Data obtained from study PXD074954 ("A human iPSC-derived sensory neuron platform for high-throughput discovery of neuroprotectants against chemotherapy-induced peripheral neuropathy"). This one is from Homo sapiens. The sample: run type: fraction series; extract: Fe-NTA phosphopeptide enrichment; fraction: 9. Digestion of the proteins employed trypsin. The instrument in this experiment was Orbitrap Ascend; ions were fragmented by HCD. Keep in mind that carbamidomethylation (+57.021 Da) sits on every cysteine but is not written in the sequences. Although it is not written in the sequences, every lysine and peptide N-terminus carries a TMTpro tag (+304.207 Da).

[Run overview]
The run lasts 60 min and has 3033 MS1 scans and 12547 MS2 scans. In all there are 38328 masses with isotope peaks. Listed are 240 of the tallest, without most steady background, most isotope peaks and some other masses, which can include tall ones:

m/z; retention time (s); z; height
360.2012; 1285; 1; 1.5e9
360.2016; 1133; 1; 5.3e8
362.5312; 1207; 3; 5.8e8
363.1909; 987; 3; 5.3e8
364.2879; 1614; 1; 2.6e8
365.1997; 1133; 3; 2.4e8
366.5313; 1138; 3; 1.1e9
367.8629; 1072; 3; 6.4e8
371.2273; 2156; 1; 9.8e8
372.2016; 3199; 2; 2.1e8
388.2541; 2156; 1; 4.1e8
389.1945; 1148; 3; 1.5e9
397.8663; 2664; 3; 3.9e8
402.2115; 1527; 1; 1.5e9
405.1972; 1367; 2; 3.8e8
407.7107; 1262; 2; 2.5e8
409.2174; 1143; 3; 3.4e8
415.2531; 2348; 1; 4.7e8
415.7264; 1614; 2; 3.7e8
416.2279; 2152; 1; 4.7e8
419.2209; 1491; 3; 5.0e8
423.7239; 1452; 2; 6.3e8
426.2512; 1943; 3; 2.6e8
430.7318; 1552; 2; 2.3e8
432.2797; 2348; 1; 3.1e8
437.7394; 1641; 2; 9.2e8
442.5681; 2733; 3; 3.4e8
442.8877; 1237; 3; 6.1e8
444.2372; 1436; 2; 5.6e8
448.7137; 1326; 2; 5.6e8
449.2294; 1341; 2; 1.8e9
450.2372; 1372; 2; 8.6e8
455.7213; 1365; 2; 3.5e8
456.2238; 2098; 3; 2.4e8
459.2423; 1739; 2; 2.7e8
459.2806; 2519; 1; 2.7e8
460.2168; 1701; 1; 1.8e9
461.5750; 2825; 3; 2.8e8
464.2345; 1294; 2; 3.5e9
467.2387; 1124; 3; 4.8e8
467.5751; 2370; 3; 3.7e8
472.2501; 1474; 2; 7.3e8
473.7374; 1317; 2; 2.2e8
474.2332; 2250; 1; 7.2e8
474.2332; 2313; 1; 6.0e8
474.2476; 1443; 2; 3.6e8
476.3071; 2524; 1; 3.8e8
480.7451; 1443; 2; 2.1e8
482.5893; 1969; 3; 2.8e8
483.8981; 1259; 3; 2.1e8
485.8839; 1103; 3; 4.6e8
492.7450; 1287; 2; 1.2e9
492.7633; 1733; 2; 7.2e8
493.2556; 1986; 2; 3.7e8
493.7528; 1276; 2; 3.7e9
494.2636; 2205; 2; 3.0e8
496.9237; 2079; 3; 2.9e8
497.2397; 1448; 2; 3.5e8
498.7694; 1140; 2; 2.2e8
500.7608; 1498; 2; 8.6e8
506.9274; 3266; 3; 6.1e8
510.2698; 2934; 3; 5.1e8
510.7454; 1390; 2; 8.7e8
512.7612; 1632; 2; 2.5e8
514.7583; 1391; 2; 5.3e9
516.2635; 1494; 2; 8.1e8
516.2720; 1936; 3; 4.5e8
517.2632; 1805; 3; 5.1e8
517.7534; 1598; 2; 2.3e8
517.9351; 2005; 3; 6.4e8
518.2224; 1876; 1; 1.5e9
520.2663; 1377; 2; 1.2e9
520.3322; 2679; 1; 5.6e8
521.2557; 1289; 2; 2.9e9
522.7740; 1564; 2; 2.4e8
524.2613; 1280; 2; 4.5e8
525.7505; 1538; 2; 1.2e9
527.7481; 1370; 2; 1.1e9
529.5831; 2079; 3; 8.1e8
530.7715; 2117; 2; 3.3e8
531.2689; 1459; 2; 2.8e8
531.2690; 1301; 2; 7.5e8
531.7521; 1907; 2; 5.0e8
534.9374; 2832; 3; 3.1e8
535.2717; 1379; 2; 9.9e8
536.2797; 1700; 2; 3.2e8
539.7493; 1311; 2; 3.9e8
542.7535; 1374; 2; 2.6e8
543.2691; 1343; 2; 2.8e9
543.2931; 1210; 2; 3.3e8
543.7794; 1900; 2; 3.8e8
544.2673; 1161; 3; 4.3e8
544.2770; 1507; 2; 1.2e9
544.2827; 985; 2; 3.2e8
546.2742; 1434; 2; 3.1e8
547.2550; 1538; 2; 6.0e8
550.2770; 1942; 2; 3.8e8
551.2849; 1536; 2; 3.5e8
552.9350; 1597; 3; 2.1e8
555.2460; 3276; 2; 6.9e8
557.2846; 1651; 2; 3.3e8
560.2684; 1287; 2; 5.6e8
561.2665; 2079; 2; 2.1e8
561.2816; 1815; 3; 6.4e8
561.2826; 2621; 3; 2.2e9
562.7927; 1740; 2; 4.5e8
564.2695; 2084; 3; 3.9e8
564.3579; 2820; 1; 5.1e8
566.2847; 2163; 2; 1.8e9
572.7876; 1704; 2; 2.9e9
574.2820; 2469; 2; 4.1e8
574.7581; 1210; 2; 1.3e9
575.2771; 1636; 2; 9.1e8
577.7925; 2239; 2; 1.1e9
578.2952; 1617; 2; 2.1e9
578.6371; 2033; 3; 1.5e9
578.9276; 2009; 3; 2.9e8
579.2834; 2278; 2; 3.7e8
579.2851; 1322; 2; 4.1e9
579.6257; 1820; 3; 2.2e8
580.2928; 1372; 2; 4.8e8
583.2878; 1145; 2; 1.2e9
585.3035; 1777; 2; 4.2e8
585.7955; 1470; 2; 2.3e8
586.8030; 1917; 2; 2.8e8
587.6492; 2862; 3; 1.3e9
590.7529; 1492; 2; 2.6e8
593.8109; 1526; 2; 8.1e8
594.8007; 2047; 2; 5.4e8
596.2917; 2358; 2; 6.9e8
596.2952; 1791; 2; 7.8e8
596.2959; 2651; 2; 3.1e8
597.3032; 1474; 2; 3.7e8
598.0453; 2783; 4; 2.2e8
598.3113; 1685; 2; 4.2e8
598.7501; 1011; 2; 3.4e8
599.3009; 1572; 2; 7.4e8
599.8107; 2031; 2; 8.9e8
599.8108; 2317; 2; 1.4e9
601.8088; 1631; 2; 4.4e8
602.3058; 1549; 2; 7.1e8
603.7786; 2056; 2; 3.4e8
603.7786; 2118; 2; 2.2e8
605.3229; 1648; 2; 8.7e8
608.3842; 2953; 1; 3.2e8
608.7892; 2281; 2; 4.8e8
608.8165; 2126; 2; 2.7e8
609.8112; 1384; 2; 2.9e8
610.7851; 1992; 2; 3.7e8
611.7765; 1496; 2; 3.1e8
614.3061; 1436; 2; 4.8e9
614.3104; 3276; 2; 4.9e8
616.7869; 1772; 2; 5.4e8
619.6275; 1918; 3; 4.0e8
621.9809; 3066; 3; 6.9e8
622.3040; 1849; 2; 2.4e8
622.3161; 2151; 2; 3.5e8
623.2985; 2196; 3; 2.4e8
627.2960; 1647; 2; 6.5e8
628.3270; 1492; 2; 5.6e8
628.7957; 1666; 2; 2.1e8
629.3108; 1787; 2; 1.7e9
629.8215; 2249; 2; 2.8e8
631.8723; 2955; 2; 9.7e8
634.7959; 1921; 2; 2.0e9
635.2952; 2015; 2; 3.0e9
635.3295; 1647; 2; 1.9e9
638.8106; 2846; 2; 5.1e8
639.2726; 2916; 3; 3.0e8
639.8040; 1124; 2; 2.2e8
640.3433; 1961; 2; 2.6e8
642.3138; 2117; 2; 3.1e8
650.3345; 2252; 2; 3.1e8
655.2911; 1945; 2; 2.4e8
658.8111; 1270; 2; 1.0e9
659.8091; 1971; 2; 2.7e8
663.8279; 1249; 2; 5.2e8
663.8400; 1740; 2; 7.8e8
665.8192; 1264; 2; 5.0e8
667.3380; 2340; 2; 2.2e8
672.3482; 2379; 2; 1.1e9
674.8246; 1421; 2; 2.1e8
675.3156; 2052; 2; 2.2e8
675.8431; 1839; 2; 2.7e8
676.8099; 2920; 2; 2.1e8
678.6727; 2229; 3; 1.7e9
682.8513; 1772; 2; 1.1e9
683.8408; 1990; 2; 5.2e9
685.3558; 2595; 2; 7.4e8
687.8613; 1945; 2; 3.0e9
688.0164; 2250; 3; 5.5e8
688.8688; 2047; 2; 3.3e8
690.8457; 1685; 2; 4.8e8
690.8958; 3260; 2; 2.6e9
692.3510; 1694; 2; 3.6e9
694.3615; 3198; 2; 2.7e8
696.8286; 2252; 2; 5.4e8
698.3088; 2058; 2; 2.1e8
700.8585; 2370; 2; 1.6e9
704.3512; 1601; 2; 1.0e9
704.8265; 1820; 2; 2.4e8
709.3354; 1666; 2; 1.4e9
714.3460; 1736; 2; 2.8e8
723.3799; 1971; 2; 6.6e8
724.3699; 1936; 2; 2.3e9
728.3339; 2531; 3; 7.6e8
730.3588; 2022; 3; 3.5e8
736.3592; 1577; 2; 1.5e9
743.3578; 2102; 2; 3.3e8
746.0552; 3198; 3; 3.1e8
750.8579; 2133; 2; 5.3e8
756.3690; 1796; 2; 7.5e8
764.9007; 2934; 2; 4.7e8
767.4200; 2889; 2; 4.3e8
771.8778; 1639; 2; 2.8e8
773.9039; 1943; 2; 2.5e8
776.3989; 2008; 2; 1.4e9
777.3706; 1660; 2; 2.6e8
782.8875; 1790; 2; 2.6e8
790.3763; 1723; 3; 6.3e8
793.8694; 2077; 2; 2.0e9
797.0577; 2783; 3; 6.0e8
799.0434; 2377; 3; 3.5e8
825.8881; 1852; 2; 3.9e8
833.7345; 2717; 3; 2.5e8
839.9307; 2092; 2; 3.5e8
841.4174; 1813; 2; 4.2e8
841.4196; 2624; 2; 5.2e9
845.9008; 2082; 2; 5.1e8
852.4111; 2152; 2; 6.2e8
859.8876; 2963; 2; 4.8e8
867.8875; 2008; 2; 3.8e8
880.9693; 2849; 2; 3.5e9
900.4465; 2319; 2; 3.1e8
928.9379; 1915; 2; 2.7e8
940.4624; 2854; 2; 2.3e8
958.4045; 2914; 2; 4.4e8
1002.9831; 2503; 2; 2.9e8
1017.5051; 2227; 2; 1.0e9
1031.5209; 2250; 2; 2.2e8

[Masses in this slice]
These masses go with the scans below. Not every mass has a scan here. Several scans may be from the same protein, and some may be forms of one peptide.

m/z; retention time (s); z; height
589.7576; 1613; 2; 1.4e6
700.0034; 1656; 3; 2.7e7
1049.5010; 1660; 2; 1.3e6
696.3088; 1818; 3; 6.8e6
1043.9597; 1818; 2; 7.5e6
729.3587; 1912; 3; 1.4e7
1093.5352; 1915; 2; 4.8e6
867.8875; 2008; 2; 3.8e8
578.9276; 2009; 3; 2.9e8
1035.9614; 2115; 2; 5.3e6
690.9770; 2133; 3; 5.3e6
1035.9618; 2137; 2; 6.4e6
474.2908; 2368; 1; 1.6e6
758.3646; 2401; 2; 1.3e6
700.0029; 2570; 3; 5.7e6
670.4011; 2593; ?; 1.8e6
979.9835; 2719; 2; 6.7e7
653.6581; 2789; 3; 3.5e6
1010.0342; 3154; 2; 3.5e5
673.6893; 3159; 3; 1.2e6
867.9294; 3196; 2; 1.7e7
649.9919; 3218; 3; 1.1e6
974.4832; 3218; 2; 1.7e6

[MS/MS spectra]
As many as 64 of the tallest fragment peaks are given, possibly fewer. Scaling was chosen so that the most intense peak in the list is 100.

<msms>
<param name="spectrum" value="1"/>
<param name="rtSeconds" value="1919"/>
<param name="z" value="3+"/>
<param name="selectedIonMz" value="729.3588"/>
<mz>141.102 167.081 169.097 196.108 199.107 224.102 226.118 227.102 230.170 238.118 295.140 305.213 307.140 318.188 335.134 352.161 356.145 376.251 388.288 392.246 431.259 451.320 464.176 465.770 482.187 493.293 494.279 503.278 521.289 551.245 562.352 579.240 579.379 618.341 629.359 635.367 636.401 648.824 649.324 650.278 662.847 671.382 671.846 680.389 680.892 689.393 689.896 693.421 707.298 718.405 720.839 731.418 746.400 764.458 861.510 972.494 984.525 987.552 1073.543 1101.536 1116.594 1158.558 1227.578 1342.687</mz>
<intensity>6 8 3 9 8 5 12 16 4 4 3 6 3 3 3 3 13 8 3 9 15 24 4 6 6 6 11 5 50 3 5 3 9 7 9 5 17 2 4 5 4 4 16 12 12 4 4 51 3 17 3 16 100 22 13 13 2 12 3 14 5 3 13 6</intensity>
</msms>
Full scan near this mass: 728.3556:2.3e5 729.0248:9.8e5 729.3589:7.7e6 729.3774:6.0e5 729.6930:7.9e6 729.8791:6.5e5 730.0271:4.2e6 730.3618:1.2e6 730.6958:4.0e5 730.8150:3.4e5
Peak identities:
451.32,y1 +K
579.38,y2 +Q
636.40,y3 +G
693.42,y4 +G
764.46,y5 +A
861.51,y6 +P
431.26,y6^2
720.84,y11^2
392.25,b1 +S
521.29,b2 +E
618.34,b3 +P
746.40,b4 +Q
972.49,b6 +PE
1101.54,b7 +E
1158.56,b8 +G
562.35,y2-NH3
465.77,y7-H3PO4^2
987.55,y8-H3PO4
494.28,y8-H3PO4^2
1116.59,y9-H3PO4
1342.69,y11-H3PO4
671.85,y11-H3PO4^2
503.28,b2-H2O
1227.58,b9-H3PO4
493.29,a2
718.41,a4
1073.54,a7
141.10,internal-PA-CO
169.10,internal-PA
199.11,internal-EP-CO
226.12,internal-PQ
227.10,internal-EP
356.15,internal-PEE
305.21,tag ion
Peptide call: SEPQPEEGS(+79.97)PAGGQK
ID confidence: 0.99

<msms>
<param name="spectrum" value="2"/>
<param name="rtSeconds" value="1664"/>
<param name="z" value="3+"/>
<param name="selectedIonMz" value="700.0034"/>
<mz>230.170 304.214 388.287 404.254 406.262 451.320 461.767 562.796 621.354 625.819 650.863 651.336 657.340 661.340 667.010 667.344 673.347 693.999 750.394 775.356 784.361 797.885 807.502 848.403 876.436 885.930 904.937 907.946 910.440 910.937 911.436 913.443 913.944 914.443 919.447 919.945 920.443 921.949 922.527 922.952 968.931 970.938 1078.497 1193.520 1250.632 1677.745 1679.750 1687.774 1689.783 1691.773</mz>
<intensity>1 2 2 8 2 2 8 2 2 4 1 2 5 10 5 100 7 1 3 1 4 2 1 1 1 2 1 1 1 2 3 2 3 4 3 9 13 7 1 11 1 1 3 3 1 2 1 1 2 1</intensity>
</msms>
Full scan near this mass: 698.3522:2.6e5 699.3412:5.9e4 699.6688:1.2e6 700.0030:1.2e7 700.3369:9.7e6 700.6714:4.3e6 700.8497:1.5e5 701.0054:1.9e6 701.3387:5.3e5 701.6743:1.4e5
Peak identities:
451.32,y1 +K
304.21,y2^2 +R
807.50,y4 +AE
404.25,y4^2
922.53,y5 +D
461.77,y5^2
562.80,y7^2 +SD
406.26,b1 +T
621.35,b3 +SQ
750.39,b4 +E
1250.63,y9-H3PO4
625.82,y9-H3PO4^2
797.89,y12-H3PO4^2
876.44,b6-H3PO4
1078.50,b8-H3PO4
1193.52,b9-H3PO4
775.36,b12-H3PO4^2
667.34,p-H3PO4^3
694.00,p-H2O^3
Peptide call: TSQEGS(+79.97)SDDAERK
ID confidence: 0.95

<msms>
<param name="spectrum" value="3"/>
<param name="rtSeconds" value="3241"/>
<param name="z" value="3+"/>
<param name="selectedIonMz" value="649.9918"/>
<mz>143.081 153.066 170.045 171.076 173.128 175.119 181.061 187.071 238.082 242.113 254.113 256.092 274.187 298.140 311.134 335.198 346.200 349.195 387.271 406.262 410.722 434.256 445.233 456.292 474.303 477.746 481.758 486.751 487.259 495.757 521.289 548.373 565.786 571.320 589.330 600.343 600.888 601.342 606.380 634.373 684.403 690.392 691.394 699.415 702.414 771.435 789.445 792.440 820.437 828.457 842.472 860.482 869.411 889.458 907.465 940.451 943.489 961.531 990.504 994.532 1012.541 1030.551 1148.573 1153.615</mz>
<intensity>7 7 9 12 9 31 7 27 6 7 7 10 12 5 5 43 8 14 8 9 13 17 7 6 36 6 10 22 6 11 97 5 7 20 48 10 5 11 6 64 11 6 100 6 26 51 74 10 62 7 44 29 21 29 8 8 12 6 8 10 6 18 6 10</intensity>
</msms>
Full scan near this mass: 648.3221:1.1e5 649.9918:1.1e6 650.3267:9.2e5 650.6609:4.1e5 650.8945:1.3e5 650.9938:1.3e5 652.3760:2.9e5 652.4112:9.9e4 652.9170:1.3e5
Peak identities:
175.12,y1 +R
274.19,y2 +V
387.27,y3 +I
474.30,y4 +S
589.33,y5 +D
702.41,y6 +L
789.45,y7 +S
860.48,y8 +A
961.53,y9 +T
406.26,b1 +T
521.29,b2 +D
634.37,b3 +L
691.39,b4 +G
820.44,b5 +E
456.29,y4-H2O
571.32,y5-H2O
684.40,y6-H2O
771.44,y7-H2O
842.47,y8-H2O
1030.55,y10-H3PO4
889.46,b6-H3PO4
990.50,b7-H3PO4
1148.57,b9-H3PO4
606.38,a3
792.44,a5
187.07,internal-GE
Peptide call: TDLGES(+79.97)TASLDSIVR
ID confidence: 0.75
Competing matches: TDLGESTAS(+79.97)LDSIVR (confidence 0.15); TDLGEST(+79.97)ASLDSIVR (confidence 0.05)
Too few site-determining ions to place the modification firmly.

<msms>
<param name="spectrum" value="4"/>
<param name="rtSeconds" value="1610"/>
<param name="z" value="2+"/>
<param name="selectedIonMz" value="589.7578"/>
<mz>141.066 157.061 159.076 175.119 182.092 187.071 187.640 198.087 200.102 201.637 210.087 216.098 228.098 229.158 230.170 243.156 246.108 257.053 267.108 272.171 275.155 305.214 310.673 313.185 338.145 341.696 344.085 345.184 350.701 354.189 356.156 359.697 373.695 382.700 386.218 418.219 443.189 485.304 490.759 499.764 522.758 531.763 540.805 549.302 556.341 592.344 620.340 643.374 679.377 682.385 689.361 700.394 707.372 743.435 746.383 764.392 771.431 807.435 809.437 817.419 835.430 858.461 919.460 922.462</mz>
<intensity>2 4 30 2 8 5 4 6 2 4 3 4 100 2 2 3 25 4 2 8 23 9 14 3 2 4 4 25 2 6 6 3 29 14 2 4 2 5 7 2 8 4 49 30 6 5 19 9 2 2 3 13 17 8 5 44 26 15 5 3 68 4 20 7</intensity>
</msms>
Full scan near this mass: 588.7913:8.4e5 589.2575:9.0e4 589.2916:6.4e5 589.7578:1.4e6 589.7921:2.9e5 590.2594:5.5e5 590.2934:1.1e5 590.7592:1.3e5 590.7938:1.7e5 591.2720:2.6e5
Peak identities:
257.05,y2 +S(+79.97)A
344.09,y3 +S
549.30,b2 +PM(+15.99)
620.34,b3 +A
707.37,b4 +S
764.39,b5 +G
835.43,b6 +A
922.46,b7 +S
159.08,y2-H3PO4
246.11,y3-H3PO4
485.30,b2-CH4SO
556.34,b3-CH4SO
643.37,b4-CH4SO
689.36,b4-H2O
700.39,b5-CH4SO
746.38,b5-H2O
771.43,b6-CH4SO
817.42,b6-H2O
858.46,b7-CH4SO
592.34,a3
679.38,a4
807.44,a6
198.09,internal-ASG-H2O
216.10,internal-ASG
305.21,tag ion
Peptide call: PM(+15.99)ASGASS(+79.97)A
ID confidence: 0.99

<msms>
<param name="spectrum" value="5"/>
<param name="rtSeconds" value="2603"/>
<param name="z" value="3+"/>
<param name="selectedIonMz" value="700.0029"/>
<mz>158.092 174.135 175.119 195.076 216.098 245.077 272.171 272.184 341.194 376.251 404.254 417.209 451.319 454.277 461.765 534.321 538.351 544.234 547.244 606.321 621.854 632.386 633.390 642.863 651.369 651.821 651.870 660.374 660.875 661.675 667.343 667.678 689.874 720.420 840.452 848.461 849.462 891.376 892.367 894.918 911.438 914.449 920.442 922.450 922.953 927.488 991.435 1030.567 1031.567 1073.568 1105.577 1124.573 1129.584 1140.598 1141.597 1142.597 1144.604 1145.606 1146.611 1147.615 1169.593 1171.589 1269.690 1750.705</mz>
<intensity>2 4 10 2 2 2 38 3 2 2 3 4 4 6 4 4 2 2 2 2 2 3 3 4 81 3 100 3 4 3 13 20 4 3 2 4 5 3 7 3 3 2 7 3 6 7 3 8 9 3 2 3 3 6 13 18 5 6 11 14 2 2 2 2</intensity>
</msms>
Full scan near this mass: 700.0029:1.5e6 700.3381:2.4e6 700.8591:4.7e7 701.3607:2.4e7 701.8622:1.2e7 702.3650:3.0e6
Peak identities:
451.32,y1 +K
404.25,y4^2 +AER
461.77,y5^2 +D
1124.57,y7 +SD
606.32,y8^2 +S
667.34,p-H3PO4^3
667.68,p-H3PO4^3 iso1
Peptide call: TS(+79.97)QEGSSDDAERK
ID confidence: 0.50
Competing matches: T(+79.97)SQEGSSDDAERK (confidence 0.15); TSQEGS(+79.97)SDDAERK (confidence 0.15); TSQEGSS(+79.97)DDAERK (confidence 0.05)
Too few site-determining ions to place the modification firmly.

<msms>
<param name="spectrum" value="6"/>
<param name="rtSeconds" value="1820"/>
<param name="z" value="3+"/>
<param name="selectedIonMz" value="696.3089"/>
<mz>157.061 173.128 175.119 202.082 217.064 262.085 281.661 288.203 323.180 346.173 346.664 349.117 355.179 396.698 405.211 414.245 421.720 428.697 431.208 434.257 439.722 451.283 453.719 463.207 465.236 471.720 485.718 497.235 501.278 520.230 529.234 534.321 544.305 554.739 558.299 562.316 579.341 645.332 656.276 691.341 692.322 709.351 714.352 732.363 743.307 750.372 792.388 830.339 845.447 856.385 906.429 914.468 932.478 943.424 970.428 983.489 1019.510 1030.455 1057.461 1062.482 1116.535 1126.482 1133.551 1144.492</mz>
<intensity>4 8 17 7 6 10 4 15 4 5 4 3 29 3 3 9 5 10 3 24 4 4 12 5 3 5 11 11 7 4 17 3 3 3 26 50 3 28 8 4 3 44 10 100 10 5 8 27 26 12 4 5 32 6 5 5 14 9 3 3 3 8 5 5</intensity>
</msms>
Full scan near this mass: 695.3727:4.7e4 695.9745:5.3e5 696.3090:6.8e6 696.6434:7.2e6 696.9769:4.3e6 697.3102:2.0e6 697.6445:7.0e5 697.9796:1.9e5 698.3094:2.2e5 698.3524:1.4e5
Peak identities:
175.12,y1 +R
288.20,y2 +L
656.28,y6
743.31,y7 +S
830.34,y8 +S
943.42,y9 +I
1030.46,y10 +S
434.26,b1 +E
562.32,b2 +Q
709.35,b3 +M(+15.99)
856.39,b4 +M(+15.99)
970.43,b5 +N
1057.46,b6 +S
1144.49,b7 +S
414.25,y4-H3PO4
501.28,y5-H3PO4
558.30,y6-H3PO4
645.33,y7-H3PO4
732.36,y8-H3PO4
845.45,y9-H3PO4
463.21,y9-H2O^2
932.48,y10-H3PO4
1019.51,y11-H3PO4
1133.55,y12-H3PO4
544.31,b2-H2O
691.34,b3-H2O
692.32,b3-NH3
792.39,b4-CH4SO
906.43,b5-CH4SO
1126.48,b7-H2O
534.32,a2
202.08,internal-NS
262.09,internal-M(+15.99)N
349.12,internal-M(+15.99)NS
Peptide call: EQM(+15.99)M(+15.99)NSSISSGSGS(+79.97)LR
ID confidence: 0.95
Competing matches: EQM(+15.99)M(+15.99)NSSISSGS(+79.97)GSLR (confidence 0.05)
Too few site-determining ions to place the modification firmly.

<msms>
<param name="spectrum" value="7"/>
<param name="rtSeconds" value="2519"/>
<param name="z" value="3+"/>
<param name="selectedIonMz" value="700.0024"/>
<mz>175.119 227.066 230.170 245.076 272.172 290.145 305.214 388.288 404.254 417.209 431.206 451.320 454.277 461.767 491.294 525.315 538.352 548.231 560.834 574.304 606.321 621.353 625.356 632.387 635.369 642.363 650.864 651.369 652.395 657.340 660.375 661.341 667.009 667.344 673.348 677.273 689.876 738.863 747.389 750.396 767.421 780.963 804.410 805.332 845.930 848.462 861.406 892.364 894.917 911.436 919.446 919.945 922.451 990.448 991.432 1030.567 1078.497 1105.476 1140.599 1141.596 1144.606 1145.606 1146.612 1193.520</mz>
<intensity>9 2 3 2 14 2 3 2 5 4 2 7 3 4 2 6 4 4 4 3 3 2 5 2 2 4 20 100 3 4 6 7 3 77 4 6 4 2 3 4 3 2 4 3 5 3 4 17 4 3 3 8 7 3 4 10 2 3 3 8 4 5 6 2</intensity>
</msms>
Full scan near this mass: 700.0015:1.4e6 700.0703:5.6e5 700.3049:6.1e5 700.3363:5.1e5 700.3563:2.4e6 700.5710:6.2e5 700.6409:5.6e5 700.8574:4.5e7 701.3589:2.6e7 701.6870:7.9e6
Peak identities:
451.32,y1 +K
404.25,y4^2 +AER
461.77,y5^2 +D
621.35,b3 +TSQ
750.40,b4 +E
1078.50,b8-H3PO4
1193.52,b9-H3PO4
667.34,p-H3PO4^3
305.21,tag ion
Peptide call: TSQEGSS(+79.97)DDAERK
ID confidence: 0.45
Competing matches: TSQEGS(+79.97)SDDAERK (confidence 0.45)
Too few site-determining ions to place the modification firmly.

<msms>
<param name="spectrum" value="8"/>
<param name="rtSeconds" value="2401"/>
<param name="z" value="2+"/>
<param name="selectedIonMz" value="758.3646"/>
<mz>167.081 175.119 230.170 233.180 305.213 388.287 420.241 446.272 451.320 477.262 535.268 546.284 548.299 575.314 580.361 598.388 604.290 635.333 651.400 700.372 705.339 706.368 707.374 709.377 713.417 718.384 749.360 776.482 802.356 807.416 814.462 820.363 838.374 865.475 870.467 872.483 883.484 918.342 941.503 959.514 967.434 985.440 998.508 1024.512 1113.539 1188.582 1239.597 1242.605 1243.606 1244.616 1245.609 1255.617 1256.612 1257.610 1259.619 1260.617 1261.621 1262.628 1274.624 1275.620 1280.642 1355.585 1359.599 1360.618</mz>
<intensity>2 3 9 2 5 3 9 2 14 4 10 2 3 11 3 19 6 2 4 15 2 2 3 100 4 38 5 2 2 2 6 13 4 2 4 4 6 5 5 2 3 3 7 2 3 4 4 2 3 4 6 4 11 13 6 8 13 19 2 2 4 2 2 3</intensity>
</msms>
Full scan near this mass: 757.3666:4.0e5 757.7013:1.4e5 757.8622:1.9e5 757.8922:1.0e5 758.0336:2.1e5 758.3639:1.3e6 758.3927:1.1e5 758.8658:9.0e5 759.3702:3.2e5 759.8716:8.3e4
Peak identities:
451.32,y1 +K
598.39,y2 +F
713.42,y3 +D
814.46,y4 +T
420.24,b1 +D
535.27,b2 +D
918.34,b5 +S(+79.97)TD
883.48,y5-H3PO4
998.51,y6-H3PO4
604.29,b3-H3PO4
705.34,b4-H3PO4
820.36,b5-H3PO4
967.43,b6-H3PO4
709.38,p-H3PO4^2
749.36,p-H2O^2
305.21,tag ion
Peptide call: DDS(+79.97)TDFK
ID confidence: 0.98

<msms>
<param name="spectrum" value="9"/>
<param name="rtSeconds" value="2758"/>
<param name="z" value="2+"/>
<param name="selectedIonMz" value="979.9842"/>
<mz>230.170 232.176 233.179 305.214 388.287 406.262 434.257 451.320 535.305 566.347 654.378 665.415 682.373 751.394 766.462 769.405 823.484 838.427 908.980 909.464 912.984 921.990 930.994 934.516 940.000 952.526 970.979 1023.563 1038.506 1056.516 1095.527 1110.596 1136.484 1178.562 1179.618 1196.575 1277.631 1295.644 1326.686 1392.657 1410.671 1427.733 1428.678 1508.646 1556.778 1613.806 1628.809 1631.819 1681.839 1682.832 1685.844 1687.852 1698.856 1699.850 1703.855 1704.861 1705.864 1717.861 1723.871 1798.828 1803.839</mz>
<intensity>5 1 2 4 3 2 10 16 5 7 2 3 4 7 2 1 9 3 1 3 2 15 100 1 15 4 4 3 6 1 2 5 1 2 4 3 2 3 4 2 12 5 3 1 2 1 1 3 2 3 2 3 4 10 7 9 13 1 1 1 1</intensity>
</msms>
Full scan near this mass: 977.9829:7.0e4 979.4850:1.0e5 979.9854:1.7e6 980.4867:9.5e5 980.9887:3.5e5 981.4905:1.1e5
Peak identities:
451.32,y1 +K
566.35,y2 +D
665.42,y3 +V
766.46,y4 +T
823.48,y5 +G
952.53,y6 +E
1023.56,y7 +A
1110.60,y8 +S
434.26,b1 +E
535.31,b2 +T
682.37,b3 +F
1136.48,b7
1508.65,b11
934.52,y6-H2O
1179.62,y9-H3PO4
1326.69,y10-H3PO4
1427.73,y11-H3PO4
751.39,b4-H3PO4
838.43,b5-H3PO4
909.46,b6-H3PO4
1038.51,b7-H3PO4
1095.53,b8-H3PO4
1196.58,b9-H3PO4
1295.64,b10-H3PO4
1410.67,b11-H3PO4
406.26,a1
654.38,a3
930.99,p-H3PO4^2
970.98,p-H2O^2
305.21,tag ion
Peptide call: ETFS(+79.97)SAEGTVDK
ID confidence: 0.50
Competing matches: ETFSS(+79.97)AEGTVDK (confidence 0.45)
Too few site-determining ions to place the modification firmly.

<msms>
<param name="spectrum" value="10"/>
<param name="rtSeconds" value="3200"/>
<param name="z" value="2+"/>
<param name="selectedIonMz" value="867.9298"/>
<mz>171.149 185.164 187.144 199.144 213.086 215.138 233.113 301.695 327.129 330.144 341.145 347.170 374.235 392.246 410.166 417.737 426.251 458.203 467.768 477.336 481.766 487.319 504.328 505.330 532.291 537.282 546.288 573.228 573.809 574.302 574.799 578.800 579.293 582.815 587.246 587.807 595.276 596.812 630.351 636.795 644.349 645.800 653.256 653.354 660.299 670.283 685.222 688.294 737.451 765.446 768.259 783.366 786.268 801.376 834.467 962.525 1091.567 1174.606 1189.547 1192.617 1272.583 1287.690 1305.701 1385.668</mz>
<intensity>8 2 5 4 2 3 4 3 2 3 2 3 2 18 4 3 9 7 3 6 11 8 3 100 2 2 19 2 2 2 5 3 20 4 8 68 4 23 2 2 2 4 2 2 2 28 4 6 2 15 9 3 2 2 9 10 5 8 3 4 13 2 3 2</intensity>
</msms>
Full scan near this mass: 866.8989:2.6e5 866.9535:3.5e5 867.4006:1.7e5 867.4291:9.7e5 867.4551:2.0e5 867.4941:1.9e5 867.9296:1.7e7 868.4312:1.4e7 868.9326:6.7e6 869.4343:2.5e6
Peak identities:
233.11,y2 +VD
392.25,b1 +S
505.33,b2 +I
765.45,b4 +PY
1189.55,b7 +S(+79.97)QE
487.32,b2-H2O
834.47,b5-H3PO4
962.53,b6-H3PO4
1091.57,b7-H3PO4
1192.62,b8-H3PO4
1272.58,b8-H2O
1305.70,b9-H3PO4
1385.67,b9-H2O
477.34,a2
737.45,a4
685.22,internal-PYS(+79.97)QE
786.27,internal-PYS(+79.97)QET
Peptide call: SIPYS(+79.97)QETLVVD
ID confidence: 0.99

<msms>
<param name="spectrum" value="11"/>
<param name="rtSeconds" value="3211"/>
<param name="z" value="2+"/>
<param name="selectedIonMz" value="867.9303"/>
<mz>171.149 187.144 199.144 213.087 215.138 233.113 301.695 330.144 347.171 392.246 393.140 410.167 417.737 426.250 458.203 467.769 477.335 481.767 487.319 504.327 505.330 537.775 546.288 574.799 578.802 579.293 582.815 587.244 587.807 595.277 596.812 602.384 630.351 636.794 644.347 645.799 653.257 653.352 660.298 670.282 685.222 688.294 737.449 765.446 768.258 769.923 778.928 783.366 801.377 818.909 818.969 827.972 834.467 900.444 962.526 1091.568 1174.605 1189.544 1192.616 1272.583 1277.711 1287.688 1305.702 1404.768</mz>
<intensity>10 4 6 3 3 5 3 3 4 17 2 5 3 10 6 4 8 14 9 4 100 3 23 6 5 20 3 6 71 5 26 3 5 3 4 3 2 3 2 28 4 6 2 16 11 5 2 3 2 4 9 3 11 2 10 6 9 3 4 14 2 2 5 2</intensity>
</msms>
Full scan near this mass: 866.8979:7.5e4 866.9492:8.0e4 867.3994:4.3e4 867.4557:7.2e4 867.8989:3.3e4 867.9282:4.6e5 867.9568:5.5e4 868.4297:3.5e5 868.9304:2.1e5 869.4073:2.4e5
Same precursor as scan 10 and at about the same time. The peaks in common include that scan's b1, b2, b4, b7 and y2.
Peak identities:
233.11,y2 +VD
392.25,b1 +S
505.33,b2 +I
602.38,b3 +P
765.45,b4 +Y
1189.54,b7 +S(+79.97)QE
487.32,b2-H2O
834.47,b5-H3PO4
962.53,b6-H3PO4
1091.57,b7-H3PO4
1192.62,b8-H3PO4
1272.58,b8-H2O
1305.70,b9-H3PO4
1404.77,b10-H3PO4
477.34,a2
737.45,a4
685.22,internal-PYS(+79.97)QE
Peptide call: SIPYS(+79.97)QETLVVD
ID confidence: 0.99

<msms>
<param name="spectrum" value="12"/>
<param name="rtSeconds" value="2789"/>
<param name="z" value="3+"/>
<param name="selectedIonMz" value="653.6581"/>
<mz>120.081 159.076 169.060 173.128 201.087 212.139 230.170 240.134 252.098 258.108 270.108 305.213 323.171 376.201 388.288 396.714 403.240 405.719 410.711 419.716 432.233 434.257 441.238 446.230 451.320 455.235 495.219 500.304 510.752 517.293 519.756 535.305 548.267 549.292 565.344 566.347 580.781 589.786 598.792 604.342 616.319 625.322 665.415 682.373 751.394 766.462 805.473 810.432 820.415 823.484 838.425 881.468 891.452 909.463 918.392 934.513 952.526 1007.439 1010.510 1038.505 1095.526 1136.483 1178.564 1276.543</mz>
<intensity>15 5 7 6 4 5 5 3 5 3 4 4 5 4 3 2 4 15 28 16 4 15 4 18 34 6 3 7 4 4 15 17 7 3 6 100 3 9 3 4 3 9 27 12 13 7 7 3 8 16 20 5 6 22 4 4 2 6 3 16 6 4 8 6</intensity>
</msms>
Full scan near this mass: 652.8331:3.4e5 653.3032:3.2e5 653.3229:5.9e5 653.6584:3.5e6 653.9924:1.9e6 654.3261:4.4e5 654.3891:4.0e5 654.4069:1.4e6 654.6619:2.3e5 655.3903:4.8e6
Peak identities:
451.32,y1 +K
566.35,y2 +D
665.42,y3 +V
766.46,y4 +T
823.48,y5 +G
952.53,y6 +E
434.26,b1 +E
535.31,b2 +T
682.37,b3 +F
1007.44,b6 +S(+79.97)SA
1136.48,b7 +E
805.47,y5-H2O
403.24,y5-H2O^2
934.51,y6-H2O
517.29,b2-H2O
751.39,b4-H3PO4
838.43,b5-H3PO4
918.39,b5-H2O
909.46,b6-H3PO4
1038.51,b7-H3PO4
1095.53,b8-H3PO4
1276.54,b9-H2O
159.08,internal-SA
201.09,internal-AE
258.11,internal-AEG
120.08,imm(F)
305.21,tag ion
Peptide call: ETFS(+79.97)SAEGTVDK
ID confidence: 0.90
Competing matches: ETFSS(+79.97)AEGTVDK (confidence 0.05)
Too few site-determining ions to place the modification firmly.

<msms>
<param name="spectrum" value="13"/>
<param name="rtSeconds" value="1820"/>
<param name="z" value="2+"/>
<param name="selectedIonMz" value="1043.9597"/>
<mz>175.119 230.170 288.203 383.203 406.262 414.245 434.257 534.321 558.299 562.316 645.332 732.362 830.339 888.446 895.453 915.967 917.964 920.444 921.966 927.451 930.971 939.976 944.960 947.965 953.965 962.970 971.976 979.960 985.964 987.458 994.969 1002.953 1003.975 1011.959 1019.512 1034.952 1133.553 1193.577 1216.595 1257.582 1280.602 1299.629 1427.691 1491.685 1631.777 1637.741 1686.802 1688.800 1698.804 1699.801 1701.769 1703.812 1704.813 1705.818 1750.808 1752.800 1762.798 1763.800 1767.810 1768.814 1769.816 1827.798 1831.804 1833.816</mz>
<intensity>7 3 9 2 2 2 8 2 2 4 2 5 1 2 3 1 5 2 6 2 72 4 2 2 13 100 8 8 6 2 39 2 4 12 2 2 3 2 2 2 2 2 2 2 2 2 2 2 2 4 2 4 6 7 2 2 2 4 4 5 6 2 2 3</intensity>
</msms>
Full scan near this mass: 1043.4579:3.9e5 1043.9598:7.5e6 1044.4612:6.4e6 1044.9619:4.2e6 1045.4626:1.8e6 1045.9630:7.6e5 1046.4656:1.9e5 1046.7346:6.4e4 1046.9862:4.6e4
Same neutral mass as scan 6, at another charge and at about the same time. Shared peaks include scan 6's b1, b2, y1, y2 and y8.
Peak identities:
175.12,y1 +R
288.20,y2 +L
830.34,y8
434.26,b1 +E
562.32,b2 +Q
1257.58,b8
414.25,y4-H3PO4
558.30,y6-H3PO4
645.33,y7-H3PO4
732.36,y8-H3PO4
1019.51,y11-H3PO4
1133.55,y12-H3PO4
1193.58,b8-CH4SO
1280.60,b9-CH4SO
406.26,a1
534.32,a2
994.97,p-H3PO4^2
1011.96,p-CH4SO^2
1034.95,p-H2O^2
Peptide call: EQM(+15.99)M(+15.99)NSSISSGSGS(+79.97)LR
ID confidence: 0.80
Competing matches: EQM(+15.99)M(+15.99)NSSISSGS(+79.97)GSLR (confidence 0.15)
Too few site-determining ions to place the modification firmly.

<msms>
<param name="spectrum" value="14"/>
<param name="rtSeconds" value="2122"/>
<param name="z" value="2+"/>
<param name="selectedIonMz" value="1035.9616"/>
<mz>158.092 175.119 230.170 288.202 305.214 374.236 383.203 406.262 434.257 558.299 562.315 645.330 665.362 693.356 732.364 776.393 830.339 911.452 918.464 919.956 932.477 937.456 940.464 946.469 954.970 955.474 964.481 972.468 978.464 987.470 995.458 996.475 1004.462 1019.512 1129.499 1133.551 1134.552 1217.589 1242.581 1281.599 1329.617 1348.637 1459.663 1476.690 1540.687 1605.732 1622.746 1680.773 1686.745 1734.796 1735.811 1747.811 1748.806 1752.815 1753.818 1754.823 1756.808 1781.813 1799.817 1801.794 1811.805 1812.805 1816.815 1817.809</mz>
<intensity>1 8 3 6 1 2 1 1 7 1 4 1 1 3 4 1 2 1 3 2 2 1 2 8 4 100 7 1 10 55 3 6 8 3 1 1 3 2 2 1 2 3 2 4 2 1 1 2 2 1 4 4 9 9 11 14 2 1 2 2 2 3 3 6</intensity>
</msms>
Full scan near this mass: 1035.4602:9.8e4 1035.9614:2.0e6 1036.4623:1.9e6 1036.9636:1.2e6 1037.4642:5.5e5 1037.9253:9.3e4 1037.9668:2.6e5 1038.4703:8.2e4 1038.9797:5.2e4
Peak identities:
175.12,y1 +R
288.20,y2 +L
830.34,y8
434.26,b1 +E
562.32,b2 +Q
693.36,b3 +M
158.09,y1-NH3
558.30,y6-H3PO4
645.33,y7-H3PO4
732.36,y8-H3PO4
932.48,y10-H3PO4
1019.51,y11-H3PO4
1133.55,y12-H3PO4
776.39,b4-CH4SO
406.26,a1
665.36,a3
305.21,tag ion
Peptide call: EQMM(+15.99)NSSISSGSGS(+79.97)LR
ID confidence: 0.40
Competing matches: EQMM(+15.99)NSSISSGS(+79.97)GSLR (confidence 0.35); EQMM(+15.99)NSSISS(+79.97)GSGSLR (confidence 0.10); anything else (confidence 0.15)
Too few site-determining ions to place the modification firmly.

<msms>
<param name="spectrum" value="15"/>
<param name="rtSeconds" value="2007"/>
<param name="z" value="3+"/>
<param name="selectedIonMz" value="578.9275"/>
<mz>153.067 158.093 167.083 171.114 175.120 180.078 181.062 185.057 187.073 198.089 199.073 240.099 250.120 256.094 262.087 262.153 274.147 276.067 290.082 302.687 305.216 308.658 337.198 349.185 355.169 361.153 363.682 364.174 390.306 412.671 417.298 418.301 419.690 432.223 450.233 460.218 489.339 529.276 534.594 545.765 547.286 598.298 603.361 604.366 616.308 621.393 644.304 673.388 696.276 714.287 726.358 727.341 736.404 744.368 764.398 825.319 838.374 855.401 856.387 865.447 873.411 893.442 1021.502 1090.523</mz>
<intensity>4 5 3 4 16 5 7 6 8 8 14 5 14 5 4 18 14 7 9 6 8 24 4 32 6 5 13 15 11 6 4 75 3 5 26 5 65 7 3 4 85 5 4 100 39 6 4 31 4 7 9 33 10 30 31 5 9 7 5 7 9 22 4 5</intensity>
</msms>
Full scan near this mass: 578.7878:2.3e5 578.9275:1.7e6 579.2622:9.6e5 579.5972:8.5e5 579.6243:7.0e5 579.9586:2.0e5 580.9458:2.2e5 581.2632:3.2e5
Peak identities:
175.12,y1 +R
262.15,y2 +S
349.19,y3 +S
450.23,y4 +T
547.29,y5 +P
274.15,y5^2
714.29,y6 +S(+79.97)
418.30,b1 +L
489.34,b2 +A
604.37,b3 +D
764.40,b4 +C
893.44,b5 +E
1021.50,b6 +Q
158.09,y1-NH3
432.22,y4-H2O
529.28,y5-H2O
616.31,y6-H3PO4
696.28,y6-H2O
308.66,y6-H3PO4^2
744.37,y7-H3PO4
825.32,y7-NH3
412.67,y7-H2O^2
873.41,y8-H3PO4
1090.52,b7-H3PO4
390.31,a1
736.40,a4
865.45,a5
187.07,internal-AD
262.09,internal-CE-CO
276.07,internal-DC
290.08,internal-CE
305.22,tag ion
Peptide call: LADCEQS(+79.97)PTSSR
ID confidence: 0.99

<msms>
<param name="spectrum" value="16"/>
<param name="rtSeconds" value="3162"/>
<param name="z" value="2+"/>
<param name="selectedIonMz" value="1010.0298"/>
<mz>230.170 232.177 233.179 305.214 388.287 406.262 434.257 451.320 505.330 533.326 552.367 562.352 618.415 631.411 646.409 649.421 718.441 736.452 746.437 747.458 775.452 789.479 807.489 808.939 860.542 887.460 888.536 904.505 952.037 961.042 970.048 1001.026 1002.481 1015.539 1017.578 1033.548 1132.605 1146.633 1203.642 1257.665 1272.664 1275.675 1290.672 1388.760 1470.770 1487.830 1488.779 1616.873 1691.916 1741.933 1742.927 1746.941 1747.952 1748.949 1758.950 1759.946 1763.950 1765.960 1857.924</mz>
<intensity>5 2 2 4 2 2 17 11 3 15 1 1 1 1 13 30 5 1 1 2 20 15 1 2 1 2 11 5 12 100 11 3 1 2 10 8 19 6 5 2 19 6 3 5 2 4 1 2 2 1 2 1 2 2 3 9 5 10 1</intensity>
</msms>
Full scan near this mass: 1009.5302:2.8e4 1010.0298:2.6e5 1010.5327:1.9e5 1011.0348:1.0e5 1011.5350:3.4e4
Peak identities:
451.32,y1 +K
552.37,y2 +T
649.42,y3 +P
887.46,y5 +AS(+79.97)
1002.48,y6 +D
434.26,b1 +E
533.33,b2 +V
646.41,b3 +I
775.45,b4 +E
888.54,b5 +I
1017.58,b6 +E
1132.61,b7 +D
1203.64,b8 +A
631.41,y3-H2O
718.44,y4-H3PO4
789.48,y5-H3PO4
904.51,y6-H3PO4
1033.55,y7-H3PO4
1146.63,y8-H3PO4
1275.68,y9-H3PO4
1388.76,y10-H3PO4
1487.83,y11-H3PO4
1272.66,b9-H3PO4
1470.77,b11-H3PO4
406.26,a1
505.33,a2
618.42,a3
747.46,a4
860.54,a5
961.04,p-H3PO4^2
1001.03,p-H2O^2
305.21,tag ion
Peptide call: EVIEIEDAS(+79.97)PTK
ID confidence: 0.99

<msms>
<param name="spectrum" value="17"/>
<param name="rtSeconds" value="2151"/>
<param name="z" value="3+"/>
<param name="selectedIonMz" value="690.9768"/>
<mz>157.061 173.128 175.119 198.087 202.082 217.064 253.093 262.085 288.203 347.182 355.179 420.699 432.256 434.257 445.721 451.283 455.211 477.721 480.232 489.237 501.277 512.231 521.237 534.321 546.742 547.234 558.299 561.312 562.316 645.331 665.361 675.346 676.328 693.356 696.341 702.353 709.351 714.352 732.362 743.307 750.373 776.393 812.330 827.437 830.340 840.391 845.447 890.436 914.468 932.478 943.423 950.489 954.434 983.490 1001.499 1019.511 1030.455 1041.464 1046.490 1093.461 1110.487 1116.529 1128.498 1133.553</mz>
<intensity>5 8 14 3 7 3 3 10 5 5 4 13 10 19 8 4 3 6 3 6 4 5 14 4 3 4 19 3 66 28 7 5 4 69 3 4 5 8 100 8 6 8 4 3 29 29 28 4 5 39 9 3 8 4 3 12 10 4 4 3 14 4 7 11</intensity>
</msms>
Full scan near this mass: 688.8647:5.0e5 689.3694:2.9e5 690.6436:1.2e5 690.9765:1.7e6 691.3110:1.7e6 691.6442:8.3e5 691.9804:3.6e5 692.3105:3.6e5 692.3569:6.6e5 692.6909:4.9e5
Relative to scan 6, this peptide measures about 16.00 Da lighter. Shared peaks include that scan's b1, b2, y1, y2, y7, y8, y9 and y10. Shifted by that mass: that scan's b3 to 693.36, b4 to 840.39, b5 to 954.43, b6 to 1041.46, b7 to 1128.50.
Peak identities:
175.12,y1 +R
288.20,y2 +L
432.26,y4 +GS
743.31,y7 +SGS(+79.97)
830.34,y8 +S
943.42,y9 +I
1030.46,y10 +S
434.26,b1 +E
562.32,b2 +Q
693.36,b3 +M
840.39,b4 +M(+15.99)
954.43,b5 +N
1041.46,b6 +S
1128.50,b7 +S
501.28,y5-H3PO4
558.30,y6-H3PO4
645.33,y7-H3PO4
732.36,y8-H3PO4
812.33,y8-H2O
845.45,y9-H3PO4
932.48,y10-H3PO4
1019.51,y11-H3PO4
1133.55,y12-H3PO4
675.35,b3-H2O
676.33,b3-NH3
776.39,b4-CH4SO
890.44,b5-CH4SO
1110.49,b7-H2O
534.32,a2
665.36,a3
202.08,internal-NS
262.09,internal-M(+15.99)N
Peptide call: EQMM(+15.99)NSSISSGS(+79.97)GSLR
ID confidence: 0.85
Competing matches: EQMM(+15.99)NSSISSGSGS(+79.97)LR (confidence 0.05)
Too few site-determining ions to place the modification firmly.

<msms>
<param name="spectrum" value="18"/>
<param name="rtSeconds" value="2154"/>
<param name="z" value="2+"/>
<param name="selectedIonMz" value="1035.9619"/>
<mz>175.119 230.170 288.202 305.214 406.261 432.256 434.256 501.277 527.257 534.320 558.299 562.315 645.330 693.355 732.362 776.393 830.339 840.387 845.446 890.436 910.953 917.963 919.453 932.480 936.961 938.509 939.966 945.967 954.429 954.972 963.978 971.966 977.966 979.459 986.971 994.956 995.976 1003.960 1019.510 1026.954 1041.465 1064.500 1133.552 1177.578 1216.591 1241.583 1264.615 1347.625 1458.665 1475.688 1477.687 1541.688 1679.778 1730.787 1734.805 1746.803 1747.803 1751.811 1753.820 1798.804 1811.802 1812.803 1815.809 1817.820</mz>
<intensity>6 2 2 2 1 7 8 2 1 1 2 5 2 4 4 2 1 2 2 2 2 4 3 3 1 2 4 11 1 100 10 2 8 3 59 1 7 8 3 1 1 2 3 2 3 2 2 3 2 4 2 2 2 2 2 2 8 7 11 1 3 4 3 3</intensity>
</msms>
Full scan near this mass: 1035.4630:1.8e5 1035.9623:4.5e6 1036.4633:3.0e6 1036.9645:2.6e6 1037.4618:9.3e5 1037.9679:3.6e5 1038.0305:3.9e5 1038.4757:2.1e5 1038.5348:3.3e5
The same neutral mass as scan 17, at another charge and at about the same time. Shared peaks include that scan's b3, b4, b5, b6, y1, y2, y4 and y8.
Peak identities:
175.12,y1 +R
288.20,y2 +L
432.26,y4 +GS
830.34,y8
434.26,b1 +E
562.32,b2 +Q
693.36,b3 +M
840.39,b4 +M(+15.99)
954.43,b5 +N
1041.47,b6 +S
1241.58,b8 +SI
501.28,y5-H3PO4
558.30,y6-H3PO4
645.33,y7-H3PO4
732.36,y8-H3PO4
845.45,y9-H3PO4
932.48,y10-H3PO4
1019.51,y11-H3PO4
1133.55,y12-H3PO4
776.39,b4-CH4SO
890.44,b5-CH4SO
1064.50,b7-CH4SO
1177.58,b8-CH4SO
1264.62,b9-CH4SO
1541.69,b12-H3PO4
406.26,a1
534.32,a2
986.97,p-H3PO4^2
1003.96,p-CH4SO^2
1026.95,p-H2O^2
305.21,tag ion
Peptide call: EQMM(+15.99)NSSISSGS(+79.97)GSLR
ID confidence: 0.95

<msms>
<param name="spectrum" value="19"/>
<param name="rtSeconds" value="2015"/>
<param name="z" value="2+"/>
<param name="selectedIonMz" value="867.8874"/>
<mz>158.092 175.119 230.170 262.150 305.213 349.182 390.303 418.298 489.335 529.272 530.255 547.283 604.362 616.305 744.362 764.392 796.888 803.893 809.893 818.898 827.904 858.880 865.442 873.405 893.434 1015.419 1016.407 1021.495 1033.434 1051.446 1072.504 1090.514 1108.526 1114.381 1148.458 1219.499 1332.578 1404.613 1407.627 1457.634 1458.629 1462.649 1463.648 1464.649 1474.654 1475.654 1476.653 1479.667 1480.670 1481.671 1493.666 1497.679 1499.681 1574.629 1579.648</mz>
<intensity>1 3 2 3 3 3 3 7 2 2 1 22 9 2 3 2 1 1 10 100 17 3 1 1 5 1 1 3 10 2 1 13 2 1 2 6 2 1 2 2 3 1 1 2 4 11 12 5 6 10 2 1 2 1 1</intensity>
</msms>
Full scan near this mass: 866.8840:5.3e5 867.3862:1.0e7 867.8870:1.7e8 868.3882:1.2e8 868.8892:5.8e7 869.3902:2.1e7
The same neutral mass as scan 15, at another charge and at about the same time. Recurring here: scan 15's b3, b4, b5, b6, y1, y2, y3 and y5.
Peak identities:
175.12,y1 +R
262.15,y2 +S
349.18,y3 +S
547.28,y5 +PT
418.30,b1 +L
489.34,b2 +A
604.36,b3 +D
764.39,b4 +C
893.43,b5 +E
1021.50,b6 +Q
158.09,y1-NH3
529.27,y5-H2O
530.26,y5-NH3
616.31,y6-H3PO4
744.36,y7-H3PO4
873.41,y8-H3PO4
1033.43,y9-H3PO4
1114.38,y9-NH3
1148.46,y10-H3PO4
1219.50,y11-H3PO4
1090.51,b7-H3PO4
390.30,a1
865.44,a5
818.90,p-H3PO4^2
858.88,p-H2O^2
305.21,tag ion
Peptide call: LADCEQS(+79.97)PTSSR
ID confidence: 0.99

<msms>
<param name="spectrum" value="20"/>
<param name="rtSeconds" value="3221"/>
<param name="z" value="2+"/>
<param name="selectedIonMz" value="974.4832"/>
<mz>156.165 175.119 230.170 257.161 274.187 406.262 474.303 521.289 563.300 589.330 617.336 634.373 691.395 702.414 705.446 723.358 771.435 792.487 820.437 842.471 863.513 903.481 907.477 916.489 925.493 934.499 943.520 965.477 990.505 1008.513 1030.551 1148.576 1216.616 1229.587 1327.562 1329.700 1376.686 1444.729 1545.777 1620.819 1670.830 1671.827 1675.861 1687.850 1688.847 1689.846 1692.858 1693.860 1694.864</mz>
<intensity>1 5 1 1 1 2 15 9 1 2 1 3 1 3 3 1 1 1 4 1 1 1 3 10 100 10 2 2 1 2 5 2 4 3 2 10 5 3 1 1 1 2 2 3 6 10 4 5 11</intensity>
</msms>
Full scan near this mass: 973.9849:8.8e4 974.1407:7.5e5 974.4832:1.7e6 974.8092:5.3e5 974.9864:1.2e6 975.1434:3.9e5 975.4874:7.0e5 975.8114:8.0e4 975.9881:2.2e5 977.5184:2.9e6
Peak identities:
175.12,y1 +R
274.19,y2 +V
474.30,y4 +SI
589.33,y5 +D
702.41,y6 +L
406.26,b1 +T
521.29,b2 +D
634.37,b3 +L
691.40,b4 +G
820.44,b5 +E
907.48,b6 +S
1008.51,b7 +T
257.16,y2-NH3
771.44,y7-H3PO4
842.47,y8-H3PO4
943.52,y9-H3PO4
1030.55,y10-H3PO4
1216.62,y12-H3PO4
1329.70,y13-H3PO4
1444.73,y14-H3PO4
990.51,b7-H2O
1148.58,b9-H3PO4
1376.69,b11-H3PO4
1675.86,b14-H3PO4
925.49,p-H3PO4^2
965.48,p-H2O^2
Peptide call: TDLGESTAS(+79.97)LDSIVR
ID confidence: 0.99

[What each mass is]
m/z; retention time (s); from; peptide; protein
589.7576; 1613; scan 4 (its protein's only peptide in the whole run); PM(+15.99)ASGASS(+79.97)A; SLC44A1 (rests on one peptide)
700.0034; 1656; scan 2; TSQEGS(+79.97)SDDAERK; ATRX
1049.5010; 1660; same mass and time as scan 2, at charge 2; TSQEGS(+79.97)SDDAERK; ATRX
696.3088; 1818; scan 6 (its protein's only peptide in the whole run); EQM(+15.99)M(+15.99)NSSISSGSGS(+79.97)LR (site uncertain); DLG1 (or a close relative) (rests on one peptide)
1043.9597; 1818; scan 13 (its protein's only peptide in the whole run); EQM(+15.99)M(+15.99)NSSISSGSGS(+79.97)LR (site uncertain); DLG1 (or a close relative) (rests on one peptide)
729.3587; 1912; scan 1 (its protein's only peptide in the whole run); SEPQPEEGS(+79.97)PAGGQK; DNMT3A (rests on one peptide)
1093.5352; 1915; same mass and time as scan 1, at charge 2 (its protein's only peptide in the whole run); SEPQPEEGS(+79.97)PAGGQK; DNMT3A (rests on one peptide)
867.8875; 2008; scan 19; LADCEQS(+79.97)PTSSR; CELSR1
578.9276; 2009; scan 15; LADCEQS(+79.97)PTSSR; CELSR1
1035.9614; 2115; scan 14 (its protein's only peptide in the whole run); EQMM(+15.99)NSSISSGSGS(+79.97)LR (site uncertain); DLG1 (or a close relative) (rests on one peptide)
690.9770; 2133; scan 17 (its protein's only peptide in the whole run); EQMM(+15.99)NSSISSGS(+79.97)GSLR (site uncertain); DLG1 (or a close relative) (rests on one peptide)
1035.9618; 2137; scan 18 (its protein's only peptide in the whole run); EQMM(+15.99)NSSISSGS(+79.97)GSLR; DLG1 (or a close relative) (rests on one peptide)
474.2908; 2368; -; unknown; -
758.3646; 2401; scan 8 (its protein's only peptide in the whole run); DDS(+79.97)TDFK; PPP1R12A (rests on one peptide)
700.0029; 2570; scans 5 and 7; TS(+79.97)QEGSSDDAERK (site uncertain); ATRX
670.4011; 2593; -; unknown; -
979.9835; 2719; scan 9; ETFS(+79.97)SAEGTVDK (site uncertain); ATRX
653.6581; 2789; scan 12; ETFS(+79.97)SAEGTVDK (site uncertain); ATRX
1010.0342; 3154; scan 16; EVIEIEDAS(+79.97)PTK; ATRX
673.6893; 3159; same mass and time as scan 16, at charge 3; EVIEIEDAS(+79.97)PTK; ATRX
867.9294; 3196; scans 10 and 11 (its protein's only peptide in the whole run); SIPYS(+79.97)QETLVVD; APLNR (rests on one peptide)
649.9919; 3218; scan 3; TDLGES(+79.97)TASLDSIVR (site uncertain); CELSR1
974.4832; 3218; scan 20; TDLGESTAS(+79.97)LDSIVR; CELSR1

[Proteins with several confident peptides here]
- Scans 2, 5, 7, 9, 12 and 16: 3 peptides of Transcriptional regulator ATRX (ATRX, P46100). These scans cover residues 870-882, 886-897 and 1519-1530 of its 2492 residues.
- Scans 3, 15, 19 and 20: 2 peptides of Cadherin EGF LAG seven-pass G-type receptor 1 (CELSR1, Q9NYQ6). These scans cover residues 2753-2767 and 2954-2965 of its 3014 residues.